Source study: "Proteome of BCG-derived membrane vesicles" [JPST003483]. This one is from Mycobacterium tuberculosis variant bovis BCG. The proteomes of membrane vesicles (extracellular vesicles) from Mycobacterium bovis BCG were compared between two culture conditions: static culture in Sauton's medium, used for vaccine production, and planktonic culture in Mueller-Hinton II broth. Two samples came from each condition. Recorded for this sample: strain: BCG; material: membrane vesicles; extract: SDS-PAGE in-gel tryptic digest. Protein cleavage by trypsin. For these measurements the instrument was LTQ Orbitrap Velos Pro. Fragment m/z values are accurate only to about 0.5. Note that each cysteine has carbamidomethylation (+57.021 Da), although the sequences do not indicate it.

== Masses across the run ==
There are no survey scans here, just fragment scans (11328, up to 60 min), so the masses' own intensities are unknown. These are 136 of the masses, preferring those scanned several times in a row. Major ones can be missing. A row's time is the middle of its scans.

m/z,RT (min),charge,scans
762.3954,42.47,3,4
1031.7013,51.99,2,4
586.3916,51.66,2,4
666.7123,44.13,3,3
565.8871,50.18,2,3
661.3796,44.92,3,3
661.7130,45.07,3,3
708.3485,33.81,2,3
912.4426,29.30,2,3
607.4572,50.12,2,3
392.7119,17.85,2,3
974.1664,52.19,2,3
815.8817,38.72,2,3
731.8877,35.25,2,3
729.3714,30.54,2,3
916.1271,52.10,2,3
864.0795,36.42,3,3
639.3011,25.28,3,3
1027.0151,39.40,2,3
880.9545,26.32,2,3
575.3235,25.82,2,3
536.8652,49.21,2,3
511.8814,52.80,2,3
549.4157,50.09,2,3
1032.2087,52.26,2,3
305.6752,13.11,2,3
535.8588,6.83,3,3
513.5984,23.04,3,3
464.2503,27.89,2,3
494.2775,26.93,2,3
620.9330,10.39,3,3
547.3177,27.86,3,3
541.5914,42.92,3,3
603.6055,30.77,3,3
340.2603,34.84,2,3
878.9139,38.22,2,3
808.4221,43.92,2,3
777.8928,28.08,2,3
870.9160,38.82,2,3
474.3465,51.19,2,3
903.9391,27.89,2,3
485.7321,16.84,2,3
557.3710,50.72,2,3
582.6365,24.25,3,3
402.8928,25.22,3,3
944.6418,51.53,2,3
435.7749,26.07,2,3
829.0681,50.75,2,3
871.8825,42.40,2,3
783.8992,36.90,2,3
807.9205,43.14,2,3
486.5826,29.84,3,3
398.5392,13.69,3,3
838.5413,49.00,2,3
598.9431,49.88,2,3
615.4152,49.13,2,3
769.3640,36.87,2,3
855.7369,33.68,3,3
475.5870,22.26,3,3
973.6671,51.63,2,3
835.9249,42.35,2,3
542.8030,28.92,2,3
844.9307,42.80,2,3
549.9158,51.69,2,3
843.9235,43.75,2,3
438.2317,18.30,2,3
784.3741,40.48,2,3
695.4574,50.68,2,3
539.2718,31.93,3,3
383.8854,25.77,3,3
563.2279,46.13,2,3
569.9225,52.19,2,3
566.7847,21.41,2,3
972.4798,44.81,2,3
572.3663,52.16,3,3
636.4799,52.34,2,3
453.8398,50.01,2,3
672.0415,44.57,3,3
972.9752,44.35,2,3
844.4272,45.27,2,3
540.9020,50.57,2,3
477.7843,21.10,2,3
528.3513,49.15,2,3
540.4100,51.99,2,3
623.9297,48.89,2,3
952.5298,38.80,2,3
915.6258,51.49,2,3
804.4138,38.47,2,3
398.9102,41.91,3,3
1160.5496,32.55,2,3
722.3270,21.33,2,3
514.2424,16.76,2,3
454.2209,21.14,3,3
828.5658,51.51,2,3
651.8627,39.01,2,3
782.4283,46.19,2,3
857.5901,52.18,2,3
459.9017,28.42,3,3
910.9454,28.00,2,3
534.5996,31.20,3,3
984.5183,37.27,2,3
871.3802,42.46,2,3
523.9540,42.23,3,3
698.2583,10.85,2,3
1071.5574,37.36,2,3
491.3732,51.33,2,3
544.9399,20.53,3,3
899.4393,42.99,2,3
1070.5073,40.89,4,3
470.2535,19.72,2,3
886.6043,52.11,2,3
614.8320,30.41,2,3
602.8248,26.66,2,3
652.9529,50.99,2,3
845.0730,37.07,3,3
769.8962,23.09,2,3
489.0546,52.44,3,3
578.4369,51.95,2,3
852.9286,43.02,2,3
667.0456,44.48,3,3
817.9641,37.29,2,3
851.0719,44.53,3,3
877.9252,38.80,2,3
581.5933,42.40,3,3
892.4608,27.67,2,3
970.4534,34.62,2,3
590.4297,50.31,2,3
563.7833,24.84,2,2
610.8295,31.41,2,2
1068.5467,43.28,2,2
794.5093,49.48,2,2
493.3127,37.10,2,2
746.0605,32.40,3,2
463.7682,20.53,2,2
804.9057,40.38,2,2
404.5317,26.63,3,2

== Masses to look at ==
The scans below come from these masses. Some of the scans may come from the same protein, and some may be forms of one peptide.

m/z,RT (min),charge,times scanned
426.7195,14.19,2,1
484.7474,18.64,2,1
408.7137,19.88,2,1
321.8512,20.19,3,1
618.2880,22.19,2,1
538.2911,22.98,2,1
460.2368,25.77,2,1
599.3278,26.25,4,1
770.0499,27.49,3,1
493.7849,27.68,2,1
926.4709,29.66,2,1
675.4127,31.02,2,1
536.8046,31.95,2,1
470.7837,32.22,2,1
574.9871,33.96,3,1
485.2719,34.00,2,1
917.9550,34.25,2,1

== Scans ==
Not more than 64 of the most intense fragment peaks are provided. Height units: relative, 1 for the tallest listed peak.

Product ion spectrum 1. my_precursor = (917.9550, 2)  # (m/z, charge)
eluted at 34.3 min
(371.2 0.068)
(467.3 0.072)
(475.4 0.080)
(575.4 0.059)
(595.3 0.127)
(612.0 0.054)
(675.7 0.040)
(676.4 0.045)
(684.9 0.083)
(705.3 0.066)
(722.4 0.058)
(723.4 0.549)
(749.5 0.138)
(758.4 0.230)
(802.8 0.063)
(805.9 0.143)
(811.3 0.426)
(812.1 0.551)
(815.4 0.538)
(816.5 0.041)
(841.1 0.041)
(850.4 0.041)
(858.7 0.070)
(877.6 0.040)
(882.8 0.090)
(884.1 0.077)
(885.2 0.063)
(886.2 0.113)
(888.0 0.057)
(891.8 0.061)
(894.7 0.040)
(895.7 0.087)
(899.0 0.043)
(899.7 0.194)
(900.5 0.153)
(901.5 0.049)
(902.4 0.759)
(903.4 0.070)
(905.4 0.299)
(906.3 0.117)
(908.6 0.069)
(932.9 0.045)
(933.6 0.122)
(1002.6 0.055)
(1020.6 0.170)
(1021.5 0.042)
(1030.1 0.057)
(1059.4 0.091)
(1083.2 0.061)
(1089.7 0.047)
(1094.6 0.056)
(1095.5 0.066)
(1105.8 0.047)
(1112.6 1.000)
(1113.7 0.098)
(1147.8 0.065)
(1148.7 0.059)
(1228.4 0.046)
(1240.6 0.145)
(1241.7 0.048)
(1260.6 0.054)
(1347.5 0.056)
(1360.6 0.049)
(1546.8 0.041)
Peptide: [Gln->pyro-Glu]-QILEQQPISGPGEWNR, probability 0.99
Fragment ions:
mz,ion
467.3,b4
475.4,y3
595.3,b5
684.9,y12^2
705.3,b6-H2O
723.4,b6
749.5,y13^2
758.4,y6
805.9,y14^2
815.4,y7
816.5,y7+i
902.4,y8
903.4,y8+i
933.6,b8
1002.6,b9-H2O
1020.6,b9
1021.5,b9+i
1094.6,y10-H2O
1095.5,y10-NH3
1112.6,y10
1113.7,y10+i
1240.6,y11
1241.7,y11+i
1360.6,b13
1546.8,b14

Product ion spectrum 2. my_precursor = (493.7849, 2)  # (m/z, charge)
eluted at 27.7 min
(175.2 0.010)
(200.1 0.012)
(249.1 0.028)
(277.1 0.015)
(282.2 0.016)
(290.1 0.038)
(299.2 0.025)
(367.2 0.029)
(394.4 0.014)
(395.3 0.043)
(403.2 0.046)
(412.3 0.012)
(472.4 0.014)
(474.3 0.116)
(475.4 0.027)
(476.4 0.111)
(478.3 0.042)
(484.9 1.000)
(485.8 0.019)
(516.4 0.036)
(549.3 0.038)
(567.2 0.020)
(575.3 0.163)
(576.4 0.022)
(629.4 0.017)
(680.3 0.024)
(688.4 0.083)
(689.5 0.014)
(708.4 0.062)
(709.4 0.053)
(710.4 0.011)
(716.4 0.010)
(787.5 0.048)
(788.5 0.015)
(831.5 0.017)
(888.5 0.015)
Peptide: QAVLTALDR, probability 0.99
Fragment ions:
mz,ion
282.2,b3-NH3
290.1,y2
299.2,b3
395.3,b4-NH3
403.2,y3
474.3,y4
475.4,y4+i
484.9,parent-H2O^2
575.3,y5
576.4,y5+i
680.3,b7-NH3
688.4,y6
689.5,y6+i
787.5,y7
788.5,y7+i

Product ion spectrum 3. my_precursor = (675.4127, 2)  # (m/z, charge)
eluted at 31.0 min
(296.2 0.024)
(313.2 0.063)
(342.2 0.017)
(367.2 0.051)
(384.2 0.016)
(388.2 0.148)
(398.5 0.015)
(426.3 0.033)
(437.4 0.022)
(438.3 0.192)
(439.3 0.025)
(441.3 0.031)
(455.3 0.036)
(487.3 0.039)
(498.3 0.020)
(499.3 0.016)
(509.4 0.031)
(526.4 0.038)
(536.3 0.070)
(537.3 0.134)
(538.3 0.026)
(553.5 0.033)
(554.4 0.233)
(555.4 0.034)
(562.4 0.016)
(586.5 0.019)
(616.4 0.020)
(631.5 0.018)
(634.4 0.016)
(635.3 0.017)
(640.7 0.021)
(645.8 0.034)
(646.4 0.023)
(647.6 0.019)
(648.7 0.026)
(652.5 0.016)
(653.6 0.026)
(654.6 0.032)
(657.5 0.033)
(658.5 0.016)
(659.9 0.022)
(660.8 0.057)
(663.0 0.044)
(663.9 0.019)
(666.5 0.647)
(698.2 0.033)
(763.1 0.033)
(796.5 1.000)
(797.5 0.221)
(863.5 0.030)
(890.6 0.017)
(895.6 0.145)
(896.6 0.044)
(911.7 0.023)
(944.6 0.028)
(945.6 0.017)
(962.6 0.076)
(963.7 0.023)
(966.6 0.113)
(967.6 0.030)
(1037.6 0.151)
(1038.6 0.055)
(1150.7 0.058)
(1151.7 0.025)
Peptide: QAIAAVPIVVPGSK, probability 0.99
Fragment ions:
mz,ion
296.2,b3-NH3
313.2,b3
367.2,b4-NH3
384.2,b4
388.2,y4
438.3,b5-NH3
439.3,b5-NH3+i
455.3,b5
487.3,y5
526.4,a6
536.3,b6-H2O
537.3,b6-NH3
538.3,b6-NH3+i
554.4,b6
555.4,b6+i
666.5,parent-H2O^2
796.5,y8
797.5,y8+i
863.5,b9
895.6,y9
896.6,y9+i
944.6,b10-H2O
962.6,b10
963.7,b10+i
966.6,y10
967.6,y10+i
1037.6,y11
1038.6,y11+i
1150.7,y12
1151.7,y12+i

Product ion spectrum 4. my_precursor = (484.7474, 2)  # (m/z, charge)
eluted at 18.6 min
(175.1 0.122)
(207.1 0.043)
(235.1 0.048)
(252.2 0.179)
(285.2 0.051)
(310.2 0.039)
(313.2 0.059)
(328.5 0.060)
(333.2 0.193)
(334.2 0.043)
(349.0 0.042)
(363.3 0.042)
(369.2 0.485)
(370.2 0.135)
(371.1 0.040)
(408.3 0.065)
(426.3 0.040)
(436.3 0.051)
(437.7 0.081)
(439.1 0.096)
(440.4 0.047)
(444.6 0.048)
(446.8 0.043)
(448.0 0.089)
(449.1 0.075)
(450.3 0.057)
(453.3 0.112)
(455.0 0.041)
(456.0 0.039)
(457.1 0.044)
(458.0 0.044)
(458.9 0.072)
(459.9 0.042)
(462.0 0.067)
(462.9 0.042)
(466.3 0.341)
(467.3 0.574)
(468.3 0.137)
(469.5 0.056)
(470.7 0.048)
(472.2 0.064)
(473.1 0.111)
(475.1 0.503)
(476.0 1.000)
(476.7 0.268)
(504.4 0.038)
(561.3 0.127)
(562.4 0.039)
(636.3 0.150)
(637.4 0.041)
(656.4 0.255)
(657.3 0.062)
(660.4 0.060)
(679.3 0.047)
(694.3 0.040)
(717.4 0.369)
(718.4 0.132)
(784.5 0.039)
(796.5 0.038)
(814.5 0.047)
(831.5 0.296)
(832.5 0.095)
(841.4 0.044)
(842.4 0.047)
Peptide: HNGVLDSAR, probability 0.99
Fragment ions:
mz,ion
175.1,y1
235.1,b2-NH3
252.2,b2
333.2,y3
408.3,b4
476.0,parent-H2O^2
476.7,parent-NH3^2
561.3,y5
562.4,y5+i
636.3,b6
637.4,b6+i
660.4,y6
717.4,y7
718.4,y7+i
814.5,y8-NH3
831.5,y8
832.5,y8+i

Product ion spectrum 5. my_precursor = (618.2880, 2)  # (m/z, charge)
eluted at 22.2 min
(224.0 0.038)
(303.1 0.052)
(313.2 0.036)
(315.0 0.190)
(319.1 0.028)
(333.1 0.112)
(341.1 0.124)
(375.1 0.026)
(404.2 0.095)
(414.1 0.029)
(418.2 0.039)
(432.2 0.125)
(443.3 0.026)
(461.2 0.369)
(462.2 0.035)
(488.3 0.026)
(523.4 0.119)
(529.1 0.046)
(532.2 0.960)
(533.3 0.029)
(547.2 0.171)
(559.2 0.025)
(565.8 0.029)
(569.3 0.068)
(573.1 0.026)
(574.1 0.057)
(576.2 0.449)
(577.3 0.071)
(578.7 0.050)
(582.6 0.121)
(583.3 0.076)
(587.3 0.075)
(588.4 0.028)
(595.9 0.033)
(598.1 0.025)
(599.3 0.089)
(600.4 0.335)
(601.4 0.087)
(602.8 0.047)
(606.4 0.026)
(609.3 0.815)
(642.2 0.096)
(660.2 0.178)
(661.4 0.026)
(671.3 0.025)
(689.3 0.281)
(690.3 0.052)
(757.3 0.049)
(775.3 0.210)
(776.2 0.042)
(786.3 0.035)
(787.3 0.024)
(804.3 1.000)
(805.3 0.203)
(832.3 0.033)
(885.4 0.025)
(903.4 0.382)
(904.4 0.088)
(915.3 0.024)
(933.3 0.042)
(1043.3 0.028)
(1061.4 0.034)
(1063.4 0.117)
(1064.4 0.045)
Peptide: ATCVDLDGTQR, probability 0.99
Fragment ions:
mz,ion
303.1,y2
315.0,b3-H2O
333.1,b3
404.2,y3
414.1,b4-H2O
432.2,b4
461.2,y4
462.2,y4+i
523.4,y9-H2O^2
529.1,b5-H2O
532.2,y9^2
547.2,b5
559.2,y5-NH3
576.2,y5
577.3,y5+i
609.3,parent-H2O^2
642.2,b6-H2O
660.2,b6
661.4,b6+i
671.3,y6-H2O
689.3,y6
690.3,y6+i
757.3,b7-H2O
775.3,b7
776.2,b7+i
786.3,y7-H2O
804.3,y7
805.3,y7+i
832.3,b8
885.4,y8-H2O
903.4,y8
904.4,y8+i
915.3,b9-H2O
933.3,b9
1043.3,b10-H2O
1061.4,b10
1063.4,y9
1064.4,y9+i

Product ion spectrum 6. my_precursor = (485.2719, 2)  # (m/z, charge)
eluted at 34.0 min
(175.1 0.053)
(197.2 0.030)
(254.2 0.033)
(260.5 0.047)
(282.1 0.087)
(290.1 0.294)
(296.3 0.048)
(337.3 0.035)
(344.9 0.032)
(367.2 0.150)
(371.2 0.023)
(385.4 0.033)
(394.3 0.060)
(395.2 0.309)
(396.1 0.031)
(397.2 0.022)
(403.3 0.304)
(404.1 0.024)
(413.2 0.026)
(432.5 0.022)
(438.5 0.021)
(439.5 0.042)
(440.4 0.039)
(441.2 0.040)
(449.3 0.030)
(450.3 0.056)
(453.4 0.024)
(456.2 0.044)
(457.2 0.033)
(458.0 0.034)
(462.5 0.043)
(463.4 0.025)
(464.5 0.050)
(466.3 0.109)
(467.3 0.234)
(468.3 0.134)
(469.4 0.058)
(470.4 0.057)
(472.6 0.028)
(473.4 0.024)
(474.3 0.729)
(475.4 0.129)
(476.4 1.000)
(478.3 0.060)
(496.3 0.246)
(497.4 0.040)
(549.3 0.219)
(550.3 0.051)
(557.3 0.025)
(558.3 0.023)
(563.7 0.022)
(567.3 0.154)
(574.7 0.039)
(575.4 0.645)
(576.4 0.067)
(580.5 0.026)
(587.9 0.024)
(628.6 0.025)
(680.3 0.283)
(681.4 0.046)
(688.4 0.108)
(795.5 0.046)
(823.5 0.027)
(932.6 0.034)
Relative to scan 2, the neutral mass is about 17.03 Da lighter. Recurring here: that scan's y2, y3, y4, y5 and y6. Shifted by that mass: scan 2's b3 to 282.1.
Peptide: [Gln->pyro-Glu]-QAVLTALDR, probability 0.99
Fragment ions:
mz,ion
175.1,y1
254.2,a3
282.1,b3
290.1,y2
367.2,a4
395.2,b4
396.1,b4+i
403.3,y3
404.1,y3+i
456.2,y4-H2O
474.3,y4
475.4,y4+i
476.4,parent-H2O^2
478.3,b5-H2O
496.3,b5
497.4,b5+i
549.3,b6-H2O
557.3,y5-H2O
567.3,b6
575.4,y5
576.4,y5+i
680.3,b7
681.4,b7+i
688.4,y6
795.5,b8

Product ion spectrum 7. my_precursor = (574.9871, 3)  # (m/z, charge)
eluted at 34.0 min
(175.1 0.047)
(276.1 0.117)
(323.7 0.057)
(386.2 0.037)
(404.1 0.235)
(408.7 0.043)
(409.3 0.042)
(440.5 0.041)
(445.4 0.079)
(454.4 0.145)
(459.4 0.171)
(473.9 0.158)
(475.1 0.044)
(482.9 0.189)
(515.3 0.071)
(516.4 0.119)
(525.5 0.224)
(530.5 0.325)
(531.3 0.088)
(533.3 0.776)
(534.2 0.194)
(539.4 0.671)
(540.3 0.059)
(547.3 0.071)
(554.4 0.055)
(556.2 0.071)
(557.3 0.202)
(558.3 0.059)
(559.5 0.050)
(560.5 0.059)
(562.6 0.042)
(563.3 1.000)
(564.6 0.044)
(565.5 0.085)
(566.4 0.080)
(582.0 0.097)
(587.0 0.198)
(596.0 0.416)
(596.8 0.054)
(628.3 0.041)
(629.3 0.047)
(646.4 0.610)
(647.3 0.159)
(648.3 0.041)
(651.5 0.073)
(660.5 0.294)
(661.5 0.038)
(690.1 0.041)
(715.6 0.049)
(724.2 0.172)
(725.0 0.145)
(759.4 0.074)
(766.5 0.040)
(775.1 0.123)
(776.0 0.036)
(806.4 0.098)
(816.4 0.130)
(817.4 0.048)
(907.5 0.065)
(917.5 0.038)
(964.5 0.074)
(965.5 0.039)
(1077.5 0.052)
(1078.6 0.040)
Peptide: QLHSLGGLTGLLEQTR, probability 0.99
Fragment ions:
mz,ion
175.1,y1
276.1,y2
323.7,y5^2
386.2,y3-H2O
404.1,y3
408.7,y7^2
454.4,b9^2
459.4,y8^2
473.9,b10-H2O^2
482.9,b10^2
515.3,y4-H2O
530.5,b11-H2O^2
533.3,y4
534.2,y4+i
539.4,b11^2
587.0,b12-H2O^2
596.0,b12^2
628.3,y5-H2O
646.4,y5
647.3,y5+i
660.5,b13^2
759.4,y6
775.1,b15^2
806.4,b8
816.4,y7
817.4,y7+i
907.5,b9
917.5,y8
964.5,b10
965.5,b10+i
1077.5,b11
1078.6,b11+i

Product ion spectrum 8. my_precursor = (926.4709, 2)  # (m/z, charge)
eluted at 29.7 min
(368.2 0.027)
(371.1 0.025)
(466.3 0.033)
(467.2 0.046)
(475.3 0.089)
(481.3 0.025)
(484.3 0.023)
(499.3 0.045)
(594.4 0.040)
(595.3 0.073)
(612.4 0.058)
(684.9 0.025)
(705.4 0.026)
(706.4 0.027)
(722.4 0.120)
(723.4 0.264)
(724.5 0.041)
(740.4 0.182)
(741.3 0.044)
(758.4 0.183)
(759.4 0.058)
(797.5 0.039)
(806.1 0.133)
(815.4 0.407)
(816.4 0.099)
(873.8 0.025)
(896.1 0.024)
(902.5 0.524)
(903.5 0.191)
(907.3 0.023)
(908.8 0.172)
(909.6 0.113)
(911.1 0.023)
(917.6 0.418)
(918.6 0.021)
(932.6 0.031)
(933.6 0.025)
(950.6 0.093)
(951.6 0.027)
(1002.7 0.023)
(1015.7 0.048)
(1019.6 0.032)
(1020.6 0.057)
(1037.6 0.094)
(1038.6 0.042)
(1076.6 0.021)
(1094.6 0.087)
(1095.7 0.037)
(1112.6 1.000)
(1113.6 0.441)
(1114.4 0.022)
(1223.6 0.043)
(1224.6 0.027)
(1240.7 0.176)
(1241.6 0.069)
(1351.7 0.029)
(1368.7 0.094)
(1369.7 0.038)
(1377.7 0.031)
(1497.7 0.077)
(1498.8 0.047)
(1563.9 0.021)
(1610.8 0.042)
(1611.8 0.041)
Compared with scan 1, the neutral mass is about 17.03 Da heavier. The peaks in common include that scan's y3, y6, y7, y8, y10, y11, y12^2 and y14^2. Moved by the same mass: scan 1's b4 to 484.3, b5 to 612.4, b6 to 740.4, b8 to 950.6, b9 to 1037.6.
Peptide: QILEQQPISGPGEWNR, probability 0.99
Fragment ions:
mz,ion
466.3,b4-H2O
467.2,b4-NH3
475.3,y3
484.3,b4
594.4,b5-H2O
595.3,b5-NH3
612.4,b5
684.9,y12^2
722.4,b6-H2O
723.4,b6-NH3
724.5,b6-NH3+i
740.4,b6
758.4,y6
759.4,y6+i
806.1,y14^2
815.4,y7
816.4,y7+i
902.5,y8
903.5,y8+i
917.6,parent-H2O^2
932.6,b8-H2O
950.6,b8
951.6,b8+i
1015.7,y9
1019.6,b9-H2O
1020.6,b9-NH3
1037.6,b9
1038.6,b9+i
1076.6,b10-H2O
1094.6,b10
1112.6,y10
1113.6,y10+i
1223.6,y11-NH3
1224.6,y11-NH3+i
1240.7,y11
1241.6,y11+i
1351.7,y12-NH3
1368.7,y12
1369.7,y12+i
1377.7,b13
1497.7,y13
1498.8,y13+i
1563.9,b14
1610.8,y14
1611.8,y14+i

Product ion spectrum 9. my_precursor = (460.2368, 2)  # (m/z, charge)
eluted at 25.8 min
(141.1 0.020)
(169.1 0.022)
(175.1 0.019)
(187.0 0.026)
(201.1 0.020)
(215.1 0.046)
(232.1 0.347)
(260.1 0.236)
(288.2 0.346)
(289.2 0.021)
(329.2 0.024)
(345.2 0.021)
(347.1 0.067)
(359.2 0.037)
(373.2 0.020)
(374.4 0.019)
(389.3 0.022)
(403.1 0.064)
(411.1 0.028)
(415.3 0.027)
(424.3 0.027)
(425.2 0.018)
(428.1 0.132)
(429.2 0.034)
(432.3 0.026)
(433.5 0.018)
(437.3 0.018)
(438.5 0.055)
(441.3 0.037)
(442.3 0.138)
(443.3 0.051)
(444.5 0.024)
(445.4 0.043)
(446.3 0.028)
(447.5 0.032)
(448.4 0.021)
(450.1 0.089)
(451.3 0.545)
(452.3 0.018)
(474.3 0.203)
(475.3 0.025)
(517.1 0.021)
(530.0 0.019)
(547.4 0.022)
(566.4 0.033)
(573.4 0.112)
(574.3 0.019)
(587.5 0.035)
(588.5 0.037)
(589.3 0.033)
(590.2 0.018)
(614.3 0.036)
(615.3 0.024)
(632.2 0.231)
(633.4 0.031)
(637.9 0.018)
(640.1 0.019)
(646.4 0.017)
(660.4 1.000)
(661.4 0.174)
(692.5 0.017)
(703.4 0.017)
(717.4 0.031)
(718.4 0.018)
Peptide: CVSVADLR, probability 0.99
Fragment ions:
mz,ion
175.1,y1
232.1,a2
260.1,b2
288.2,y2
329.2,b3-H2O
347.1,b3
428.1,b4-H2O
429.2,b4-H2O+i
451.3,parent-H2O^2
474.3,y4
475.3,y4+i
573.4,y5
574.3,y5+i
614.3,b6-H2O
632.2,b6
633.4,b6+i
660.4,y6
661.4,y6+i

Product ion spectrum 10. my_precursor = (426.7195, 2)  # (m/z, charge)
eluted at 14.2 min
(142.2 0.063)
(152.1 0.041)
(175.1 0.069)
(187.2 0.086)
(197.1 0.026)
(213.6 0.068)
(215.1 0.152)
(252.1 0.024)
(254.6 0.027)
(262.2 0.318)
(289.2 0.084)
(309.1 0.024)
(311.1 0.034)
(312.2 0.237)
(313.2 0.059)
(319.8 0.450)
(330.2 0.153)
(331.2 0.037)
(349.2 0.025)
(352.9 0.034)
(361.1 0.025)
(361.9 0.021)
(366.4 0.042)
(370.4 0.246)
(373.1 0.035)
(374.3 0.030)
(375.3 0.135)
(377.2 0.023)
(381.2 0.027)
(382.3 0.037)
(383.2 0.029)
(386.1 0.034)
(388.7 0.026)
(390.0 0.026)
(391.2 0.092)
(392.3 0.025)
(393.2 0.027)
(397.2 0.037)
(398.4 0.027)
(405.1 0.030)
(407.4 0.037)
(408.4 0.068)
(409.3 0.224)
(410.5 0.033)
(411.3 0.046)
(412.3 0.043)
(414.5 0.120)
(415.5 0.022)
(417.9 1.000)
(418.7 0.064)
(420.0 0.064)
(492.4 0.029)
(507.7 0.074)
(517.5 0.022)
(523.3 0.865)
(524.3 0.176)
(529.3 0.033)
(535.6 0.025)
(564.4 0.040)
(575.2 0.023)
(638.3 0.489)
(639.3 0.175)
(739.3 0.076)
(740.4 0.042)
Peptide: LTDPHNR, probability 0.75
Fragment ions:
mz,ion
175.1,y1
187.2,a2
197.1,b2-H2O
215.1,b2
262.2,y4^2
289.2,y2
312.2,b3-H2O
319.8,y5^2
330.2,b3
370.4,y6^2
409.3,b4-H2O
417.9,parent-H2O^2
523.3,y4
524.3,y4+i
564.4,b5
638.3,y5
639.3,y5+i
739.3,y6
740.4,y6+i

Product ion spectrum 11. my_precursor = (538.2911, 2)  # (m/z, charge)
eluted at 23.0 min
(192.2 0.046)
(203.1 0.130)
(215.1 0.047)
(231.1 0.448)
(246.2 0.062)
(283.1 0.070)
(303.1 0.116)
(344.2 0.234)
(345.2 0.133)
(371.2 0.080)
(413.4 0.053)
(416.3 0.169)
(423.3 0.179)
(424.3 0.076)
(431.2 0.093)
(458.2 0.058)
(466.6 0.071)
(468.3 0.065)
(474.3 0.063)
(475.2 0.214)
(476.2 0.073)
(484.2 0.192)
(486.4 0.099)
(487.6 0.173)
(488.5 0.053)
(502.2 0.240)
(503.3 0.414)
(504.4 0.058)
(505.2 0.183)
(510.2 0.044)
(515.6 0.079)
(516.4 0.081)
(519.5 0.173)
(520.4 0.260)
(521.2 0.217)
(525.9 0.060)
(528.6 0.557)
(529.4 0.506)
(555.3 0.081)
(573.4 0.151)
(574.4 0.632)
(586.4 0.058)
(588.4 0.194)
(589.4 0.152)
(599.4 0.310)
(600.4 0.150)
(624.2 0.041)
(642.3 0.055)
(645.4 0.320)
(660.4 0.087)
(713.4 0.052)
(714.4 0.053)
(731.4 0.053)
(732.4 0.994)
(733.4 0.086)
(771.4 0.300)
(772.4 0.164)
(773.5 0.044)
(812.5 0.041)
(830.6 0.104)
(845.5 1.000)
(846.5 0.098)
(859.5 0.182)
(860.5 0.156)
Peptide: TEISAASAVAR, probability 0.99
Fragment ions:
mz,ion
203.1,a2
231.1,b2
246.2,y2
344.2,b3
345.2,y3
413.4,b4-H2O
416.3,y4
423.3,y9^2
431.2,b4
474.3,a5
484.2,b5-H2O
502.2,b5
503.3,y5
504.4,y5+i
555.3,b6-H2O
573.4,b6
574.4,y6
642.3,b7-H2O
645.4,y7
660.4,b7
713.4,b8-H2O
714.4,y8-H2O
731.4,b8
732.4,y8
733.4,y8+i
812.5,b9-H2O
830.6,b9
845.5,y9
846.5,y9+i

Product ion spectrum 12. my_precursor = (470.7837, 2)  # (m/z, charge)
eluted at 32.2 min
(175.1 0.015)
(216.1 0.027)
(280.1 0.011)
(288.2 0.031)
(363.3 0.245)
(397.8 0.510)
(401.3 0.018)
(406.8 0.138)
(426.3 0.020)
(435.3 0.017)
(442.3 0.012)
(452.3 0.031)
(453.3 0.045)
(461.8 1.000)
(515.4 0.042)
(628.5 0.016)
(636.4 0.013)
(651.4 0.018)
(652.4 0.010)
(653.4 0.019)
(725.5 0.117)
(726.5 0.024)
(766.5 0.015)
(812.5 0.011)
Peptide: AGSPLNLLR, probability 0.99
Fragment ions:
mz,ion
175.1,y1
216.1,b3
288.2,y2
363.3,y6^2
397.8,y7-H2O^2
401.3,y3
406.8,y7^2
426.3,b5
461.8,parent-H2O^2
515.4,y4
653.4,b7
725.5,y6
726.5,y6+i
766.5,b8

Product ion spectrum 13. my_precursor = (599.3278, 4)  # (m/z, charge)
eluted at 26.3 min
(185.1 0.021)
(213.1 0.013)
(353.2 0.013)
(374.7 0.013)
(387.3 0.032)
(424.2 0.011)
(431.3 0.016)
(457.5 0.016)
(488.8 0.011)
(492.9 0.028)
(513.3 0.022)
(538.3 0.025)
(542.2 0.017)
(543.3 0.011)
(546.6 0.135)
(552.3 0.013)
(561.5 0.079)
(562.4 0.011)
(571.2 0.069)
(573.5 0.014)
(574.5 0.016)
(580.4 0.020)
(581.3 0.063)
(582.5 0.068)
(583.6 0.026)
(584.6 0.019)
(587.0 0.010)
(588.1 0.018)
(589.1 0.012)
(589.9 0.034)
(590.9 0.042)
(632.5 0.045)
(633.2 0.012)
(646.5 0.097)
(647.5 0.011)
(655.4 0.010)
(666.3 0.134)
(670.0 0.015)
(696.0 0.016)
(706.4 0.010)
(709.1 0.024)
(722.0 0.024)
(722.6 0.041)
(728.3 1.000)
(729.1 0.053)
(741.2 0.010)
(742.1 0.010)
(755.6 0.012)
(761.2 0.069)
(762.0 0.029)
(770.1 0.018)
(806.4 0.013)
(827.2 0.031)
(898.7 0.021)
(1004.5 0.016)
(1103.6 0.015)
Peptide: LVGETGGKDFVVAHASARPDVLR, probability 0.99
Fragment ions:
mz,ion
185.1,a2
387.3,y3
492.9,y9^2
561.5,y10^2
581.3,y5-H2O
632.5,y18^3
646.5,y12^2
666.3,y19^3
709.1,y20^3
728.3,y21^3
827.2,y15^2
898.7,b18^2

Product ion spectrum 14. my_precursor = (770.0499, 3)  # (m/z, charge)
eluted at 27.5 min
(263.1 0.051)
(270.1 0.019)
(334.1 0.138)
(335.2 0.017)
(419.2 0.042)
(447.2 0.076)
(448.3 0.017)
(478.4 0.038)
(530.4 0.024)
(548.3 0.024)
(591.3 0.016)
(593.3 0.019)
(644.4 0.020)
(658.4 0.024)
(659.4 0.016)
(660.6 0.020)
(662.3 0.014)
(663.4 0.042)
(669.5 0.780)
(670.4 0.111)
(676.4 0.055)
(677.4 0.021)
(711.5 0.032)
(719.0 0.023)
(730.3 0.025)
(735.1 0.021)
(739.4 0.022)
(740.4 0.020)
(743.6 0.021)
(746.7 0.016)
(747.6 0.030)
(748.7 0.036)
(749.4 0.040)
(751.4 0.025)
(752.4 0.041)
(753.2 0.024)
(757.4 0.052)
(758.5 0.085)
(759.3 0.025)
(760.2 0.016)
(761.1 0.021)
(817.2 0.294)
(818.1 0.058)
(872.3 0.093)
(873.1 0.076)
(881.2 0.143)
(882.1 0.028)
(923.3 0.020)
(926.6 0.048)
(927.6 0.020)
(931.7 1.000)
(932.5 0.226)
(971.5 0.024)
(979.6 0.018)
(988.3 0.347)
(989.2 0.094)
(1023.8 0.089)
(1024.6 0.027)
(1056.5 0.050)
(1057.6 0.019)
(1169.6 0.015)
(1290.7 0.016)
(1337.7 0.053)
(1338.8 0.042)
Peptide: M[Oxidation]DAITQVPVPANEPVHDYAPK, probability 0.99
Fragment ions:
mz,ion
263.1,b2
334.1,b3
419.2,a4
447.2,b4
448.3,b4+i
478.4,y4
548.3,b5
593.3,y5
669.5,y12^2
676.4,b6
677.4,b6+i
719.0,y13^2
730.3,y6
757.4,b7-H2O
758.5,y14-H2O^2 or b7-NH3
817.2,y15^2
872.3,b8
881.2,y16^2
926.6,y8
927.6,y8+i
931.7,y17^2
971.5,b9
988.3,y18^2
1023.8,y19^2
1169.6,y10
1337.7,y12
1338.8,y12+i

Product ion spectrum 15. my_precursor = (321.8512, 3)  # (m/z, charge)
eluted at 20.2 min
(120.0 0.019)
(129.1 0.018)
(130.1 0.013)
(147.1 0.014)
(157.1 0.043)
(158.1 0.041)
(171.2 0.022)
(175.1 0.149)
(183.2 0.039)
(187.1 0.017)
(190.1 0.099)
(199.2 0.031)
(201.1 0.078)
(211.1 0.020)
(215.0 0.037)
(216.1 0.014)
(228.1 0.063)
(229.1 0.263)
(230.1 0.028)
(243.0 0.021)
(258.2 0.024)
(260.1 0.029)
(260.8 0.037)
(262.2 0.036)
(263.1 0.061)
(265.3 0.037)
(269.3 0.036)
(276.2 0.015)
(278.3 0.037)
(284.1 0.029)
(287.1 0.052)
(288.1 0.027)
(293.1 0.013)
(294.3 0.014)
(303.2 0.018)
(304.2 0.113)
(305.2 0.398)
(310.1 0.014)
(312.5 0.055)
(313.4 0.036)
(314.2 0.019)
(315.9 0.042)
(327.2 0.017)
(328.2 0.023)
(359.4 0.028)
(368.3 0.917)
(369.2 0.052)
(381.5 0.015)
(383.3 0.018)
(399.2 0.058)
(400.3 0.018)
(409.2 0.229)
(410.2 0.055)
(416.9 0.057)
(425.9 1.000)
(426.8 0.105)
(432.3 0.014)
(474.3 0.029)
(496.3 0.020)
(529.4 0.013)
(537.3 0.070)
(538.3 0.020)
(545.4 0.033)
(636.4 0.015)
Peptide: IDVVQPHR, probability 0.99
Fragment ions:
mz,ion
175.1,y1
201.1,a2
229.1,b2
328.2,b3
368.3,y6^2
409.2,y3
410.2,y3+i
425.9,y7^2

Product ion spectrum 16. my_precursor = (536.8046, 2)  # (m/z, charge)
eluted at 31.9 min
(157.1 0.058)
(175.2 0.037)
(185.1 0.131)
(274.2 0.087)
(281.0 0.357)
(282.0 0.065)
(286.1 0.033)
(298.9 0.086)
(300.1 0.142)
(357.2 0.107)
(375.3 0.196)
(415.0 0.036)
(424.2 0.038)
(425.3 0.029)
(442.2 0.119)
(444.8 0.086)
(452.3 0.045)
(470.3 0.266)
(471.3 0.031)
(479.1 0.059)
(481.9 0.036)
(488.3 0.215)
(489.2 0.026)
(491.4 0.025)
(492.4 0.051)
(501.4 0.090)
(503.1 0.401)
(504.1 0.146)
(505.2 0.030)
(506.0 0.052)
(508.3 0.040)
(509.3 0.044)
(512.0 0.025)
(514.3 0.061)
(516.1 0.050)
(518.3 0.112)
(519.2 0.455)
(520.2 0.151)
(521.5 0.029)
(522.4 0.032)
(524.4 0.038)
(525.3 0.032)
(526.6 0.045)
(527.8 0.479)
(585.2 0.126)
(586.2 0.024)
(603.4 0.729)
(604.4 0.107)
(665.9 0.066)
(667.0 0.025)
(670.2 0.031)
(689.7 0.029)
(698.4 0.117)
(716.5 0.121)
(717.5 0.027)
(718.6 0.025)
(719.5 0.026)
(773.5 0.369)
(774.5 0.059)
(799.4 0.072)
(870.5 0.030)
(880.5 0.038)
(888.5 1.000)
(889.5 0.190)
Peptide: ALDGLDLTVR, probability 0.99
Fragment ions:
mz,ion
175.2,y1
185.1,b2
274.2,y2
300.1,b3
357.2,b4
375.3,y3
444.8,y8^2
452.3,b5-H2O
470.3,b5
488.3,y4
489.2,y4+i
501.4,y9^2
527.8,parent-H2O^2
585.2,b6
603.4,y5
604.4,y5+i
698.4,b7
716.5,y6
717.5,y6+i
773.5,y7
774.5,y7+i
799.4,b8
880.5,b9-H2O
888.5,y8
889.5,y8+i

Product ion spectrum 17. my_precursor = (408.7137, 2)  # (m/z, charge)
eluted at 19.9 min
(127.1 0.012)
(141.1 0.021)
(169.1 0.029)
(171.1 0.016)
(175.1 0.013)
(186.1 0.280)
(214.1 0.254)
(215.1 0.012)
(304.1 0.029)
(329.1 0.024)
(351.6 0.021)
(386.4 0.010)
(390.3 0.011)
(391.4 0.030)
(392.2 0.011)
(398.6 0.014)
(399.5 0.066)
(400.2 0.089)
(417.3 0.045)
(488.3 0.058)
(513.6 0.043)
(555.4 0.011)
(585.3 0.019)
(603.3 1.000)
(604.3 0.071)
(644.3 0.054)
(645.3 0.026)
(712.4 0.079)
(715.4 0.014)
Peptide: NVDAIER, probability 0.99
Fragment ions:
mz,ion
186.1,a2
214.1,b2
304.1,y2
329.1,b3
417.3,y3
488.3,y4
603.3,y5
604.3,y5+i

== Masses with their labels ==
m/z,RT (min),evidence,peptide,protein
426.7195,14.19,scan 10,LTDPHNR (uncertain),"yceG, if the peptide is right"
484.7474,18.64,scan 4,HNGVLDSAR,yceG
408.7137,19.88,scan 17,NVDAIER,rocA
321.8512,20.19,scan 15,IDVVQPHR,rocA
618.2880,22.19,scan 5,ATCVDLDGTQR,yceG
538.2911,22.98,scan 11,TEISAASAVAR,yceG
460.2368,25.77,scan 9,CVSVADLR,yceG
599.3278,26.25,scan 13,LVGETGGKDFVVAHASARPDVLR,rocA
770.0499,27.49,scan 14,M[Oxidation]DAITQVPVPANEPVHDYAPK,rocA
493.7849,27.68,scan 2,QAVLTALDR,rocA
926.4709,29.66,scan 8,QILEQQPISGPGEWNR,rocA
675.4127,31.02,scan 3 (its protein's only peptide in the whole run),QAIAAVPIVVPGSK,lppP (rests on one peptide)
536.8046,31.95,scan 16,ALDGLDLTVR,Rv1218c
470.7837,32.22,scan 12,AGSPLNLLR,rocA
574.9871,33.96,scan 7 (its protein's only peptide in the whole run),QLHSLGGLTGLLEQTR,Rv0048c (or a close relative) (rests on one peptide)
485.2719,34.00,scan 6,[Gln->pyro-Glu]-QAVLTALDR,rocA
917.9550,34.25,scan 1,[Gln->pyro-Glu]-QILEQQPISGPGEWNR,rocA

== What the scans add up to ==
- Scans 1, 2, 6, 8, 12, 13, 14, 15 and 17: 7 peptides of L-glutamate gamma-semialdehyde dehydrogenase (rocA, O50443). These scans cover residues 1-21, 58-65, 158-173, 290-312, 378-384, 466-474 and 510-518 of its 543 residues.
- Scans 4, 5, 9 and 11: 4 peptides of Endolytic murein transglycosylase (yceG, A0A045JJR1). These scans cover residues 135-145, 186-204 and 409-417 of its 417 residues. Scan 10 may belong here too.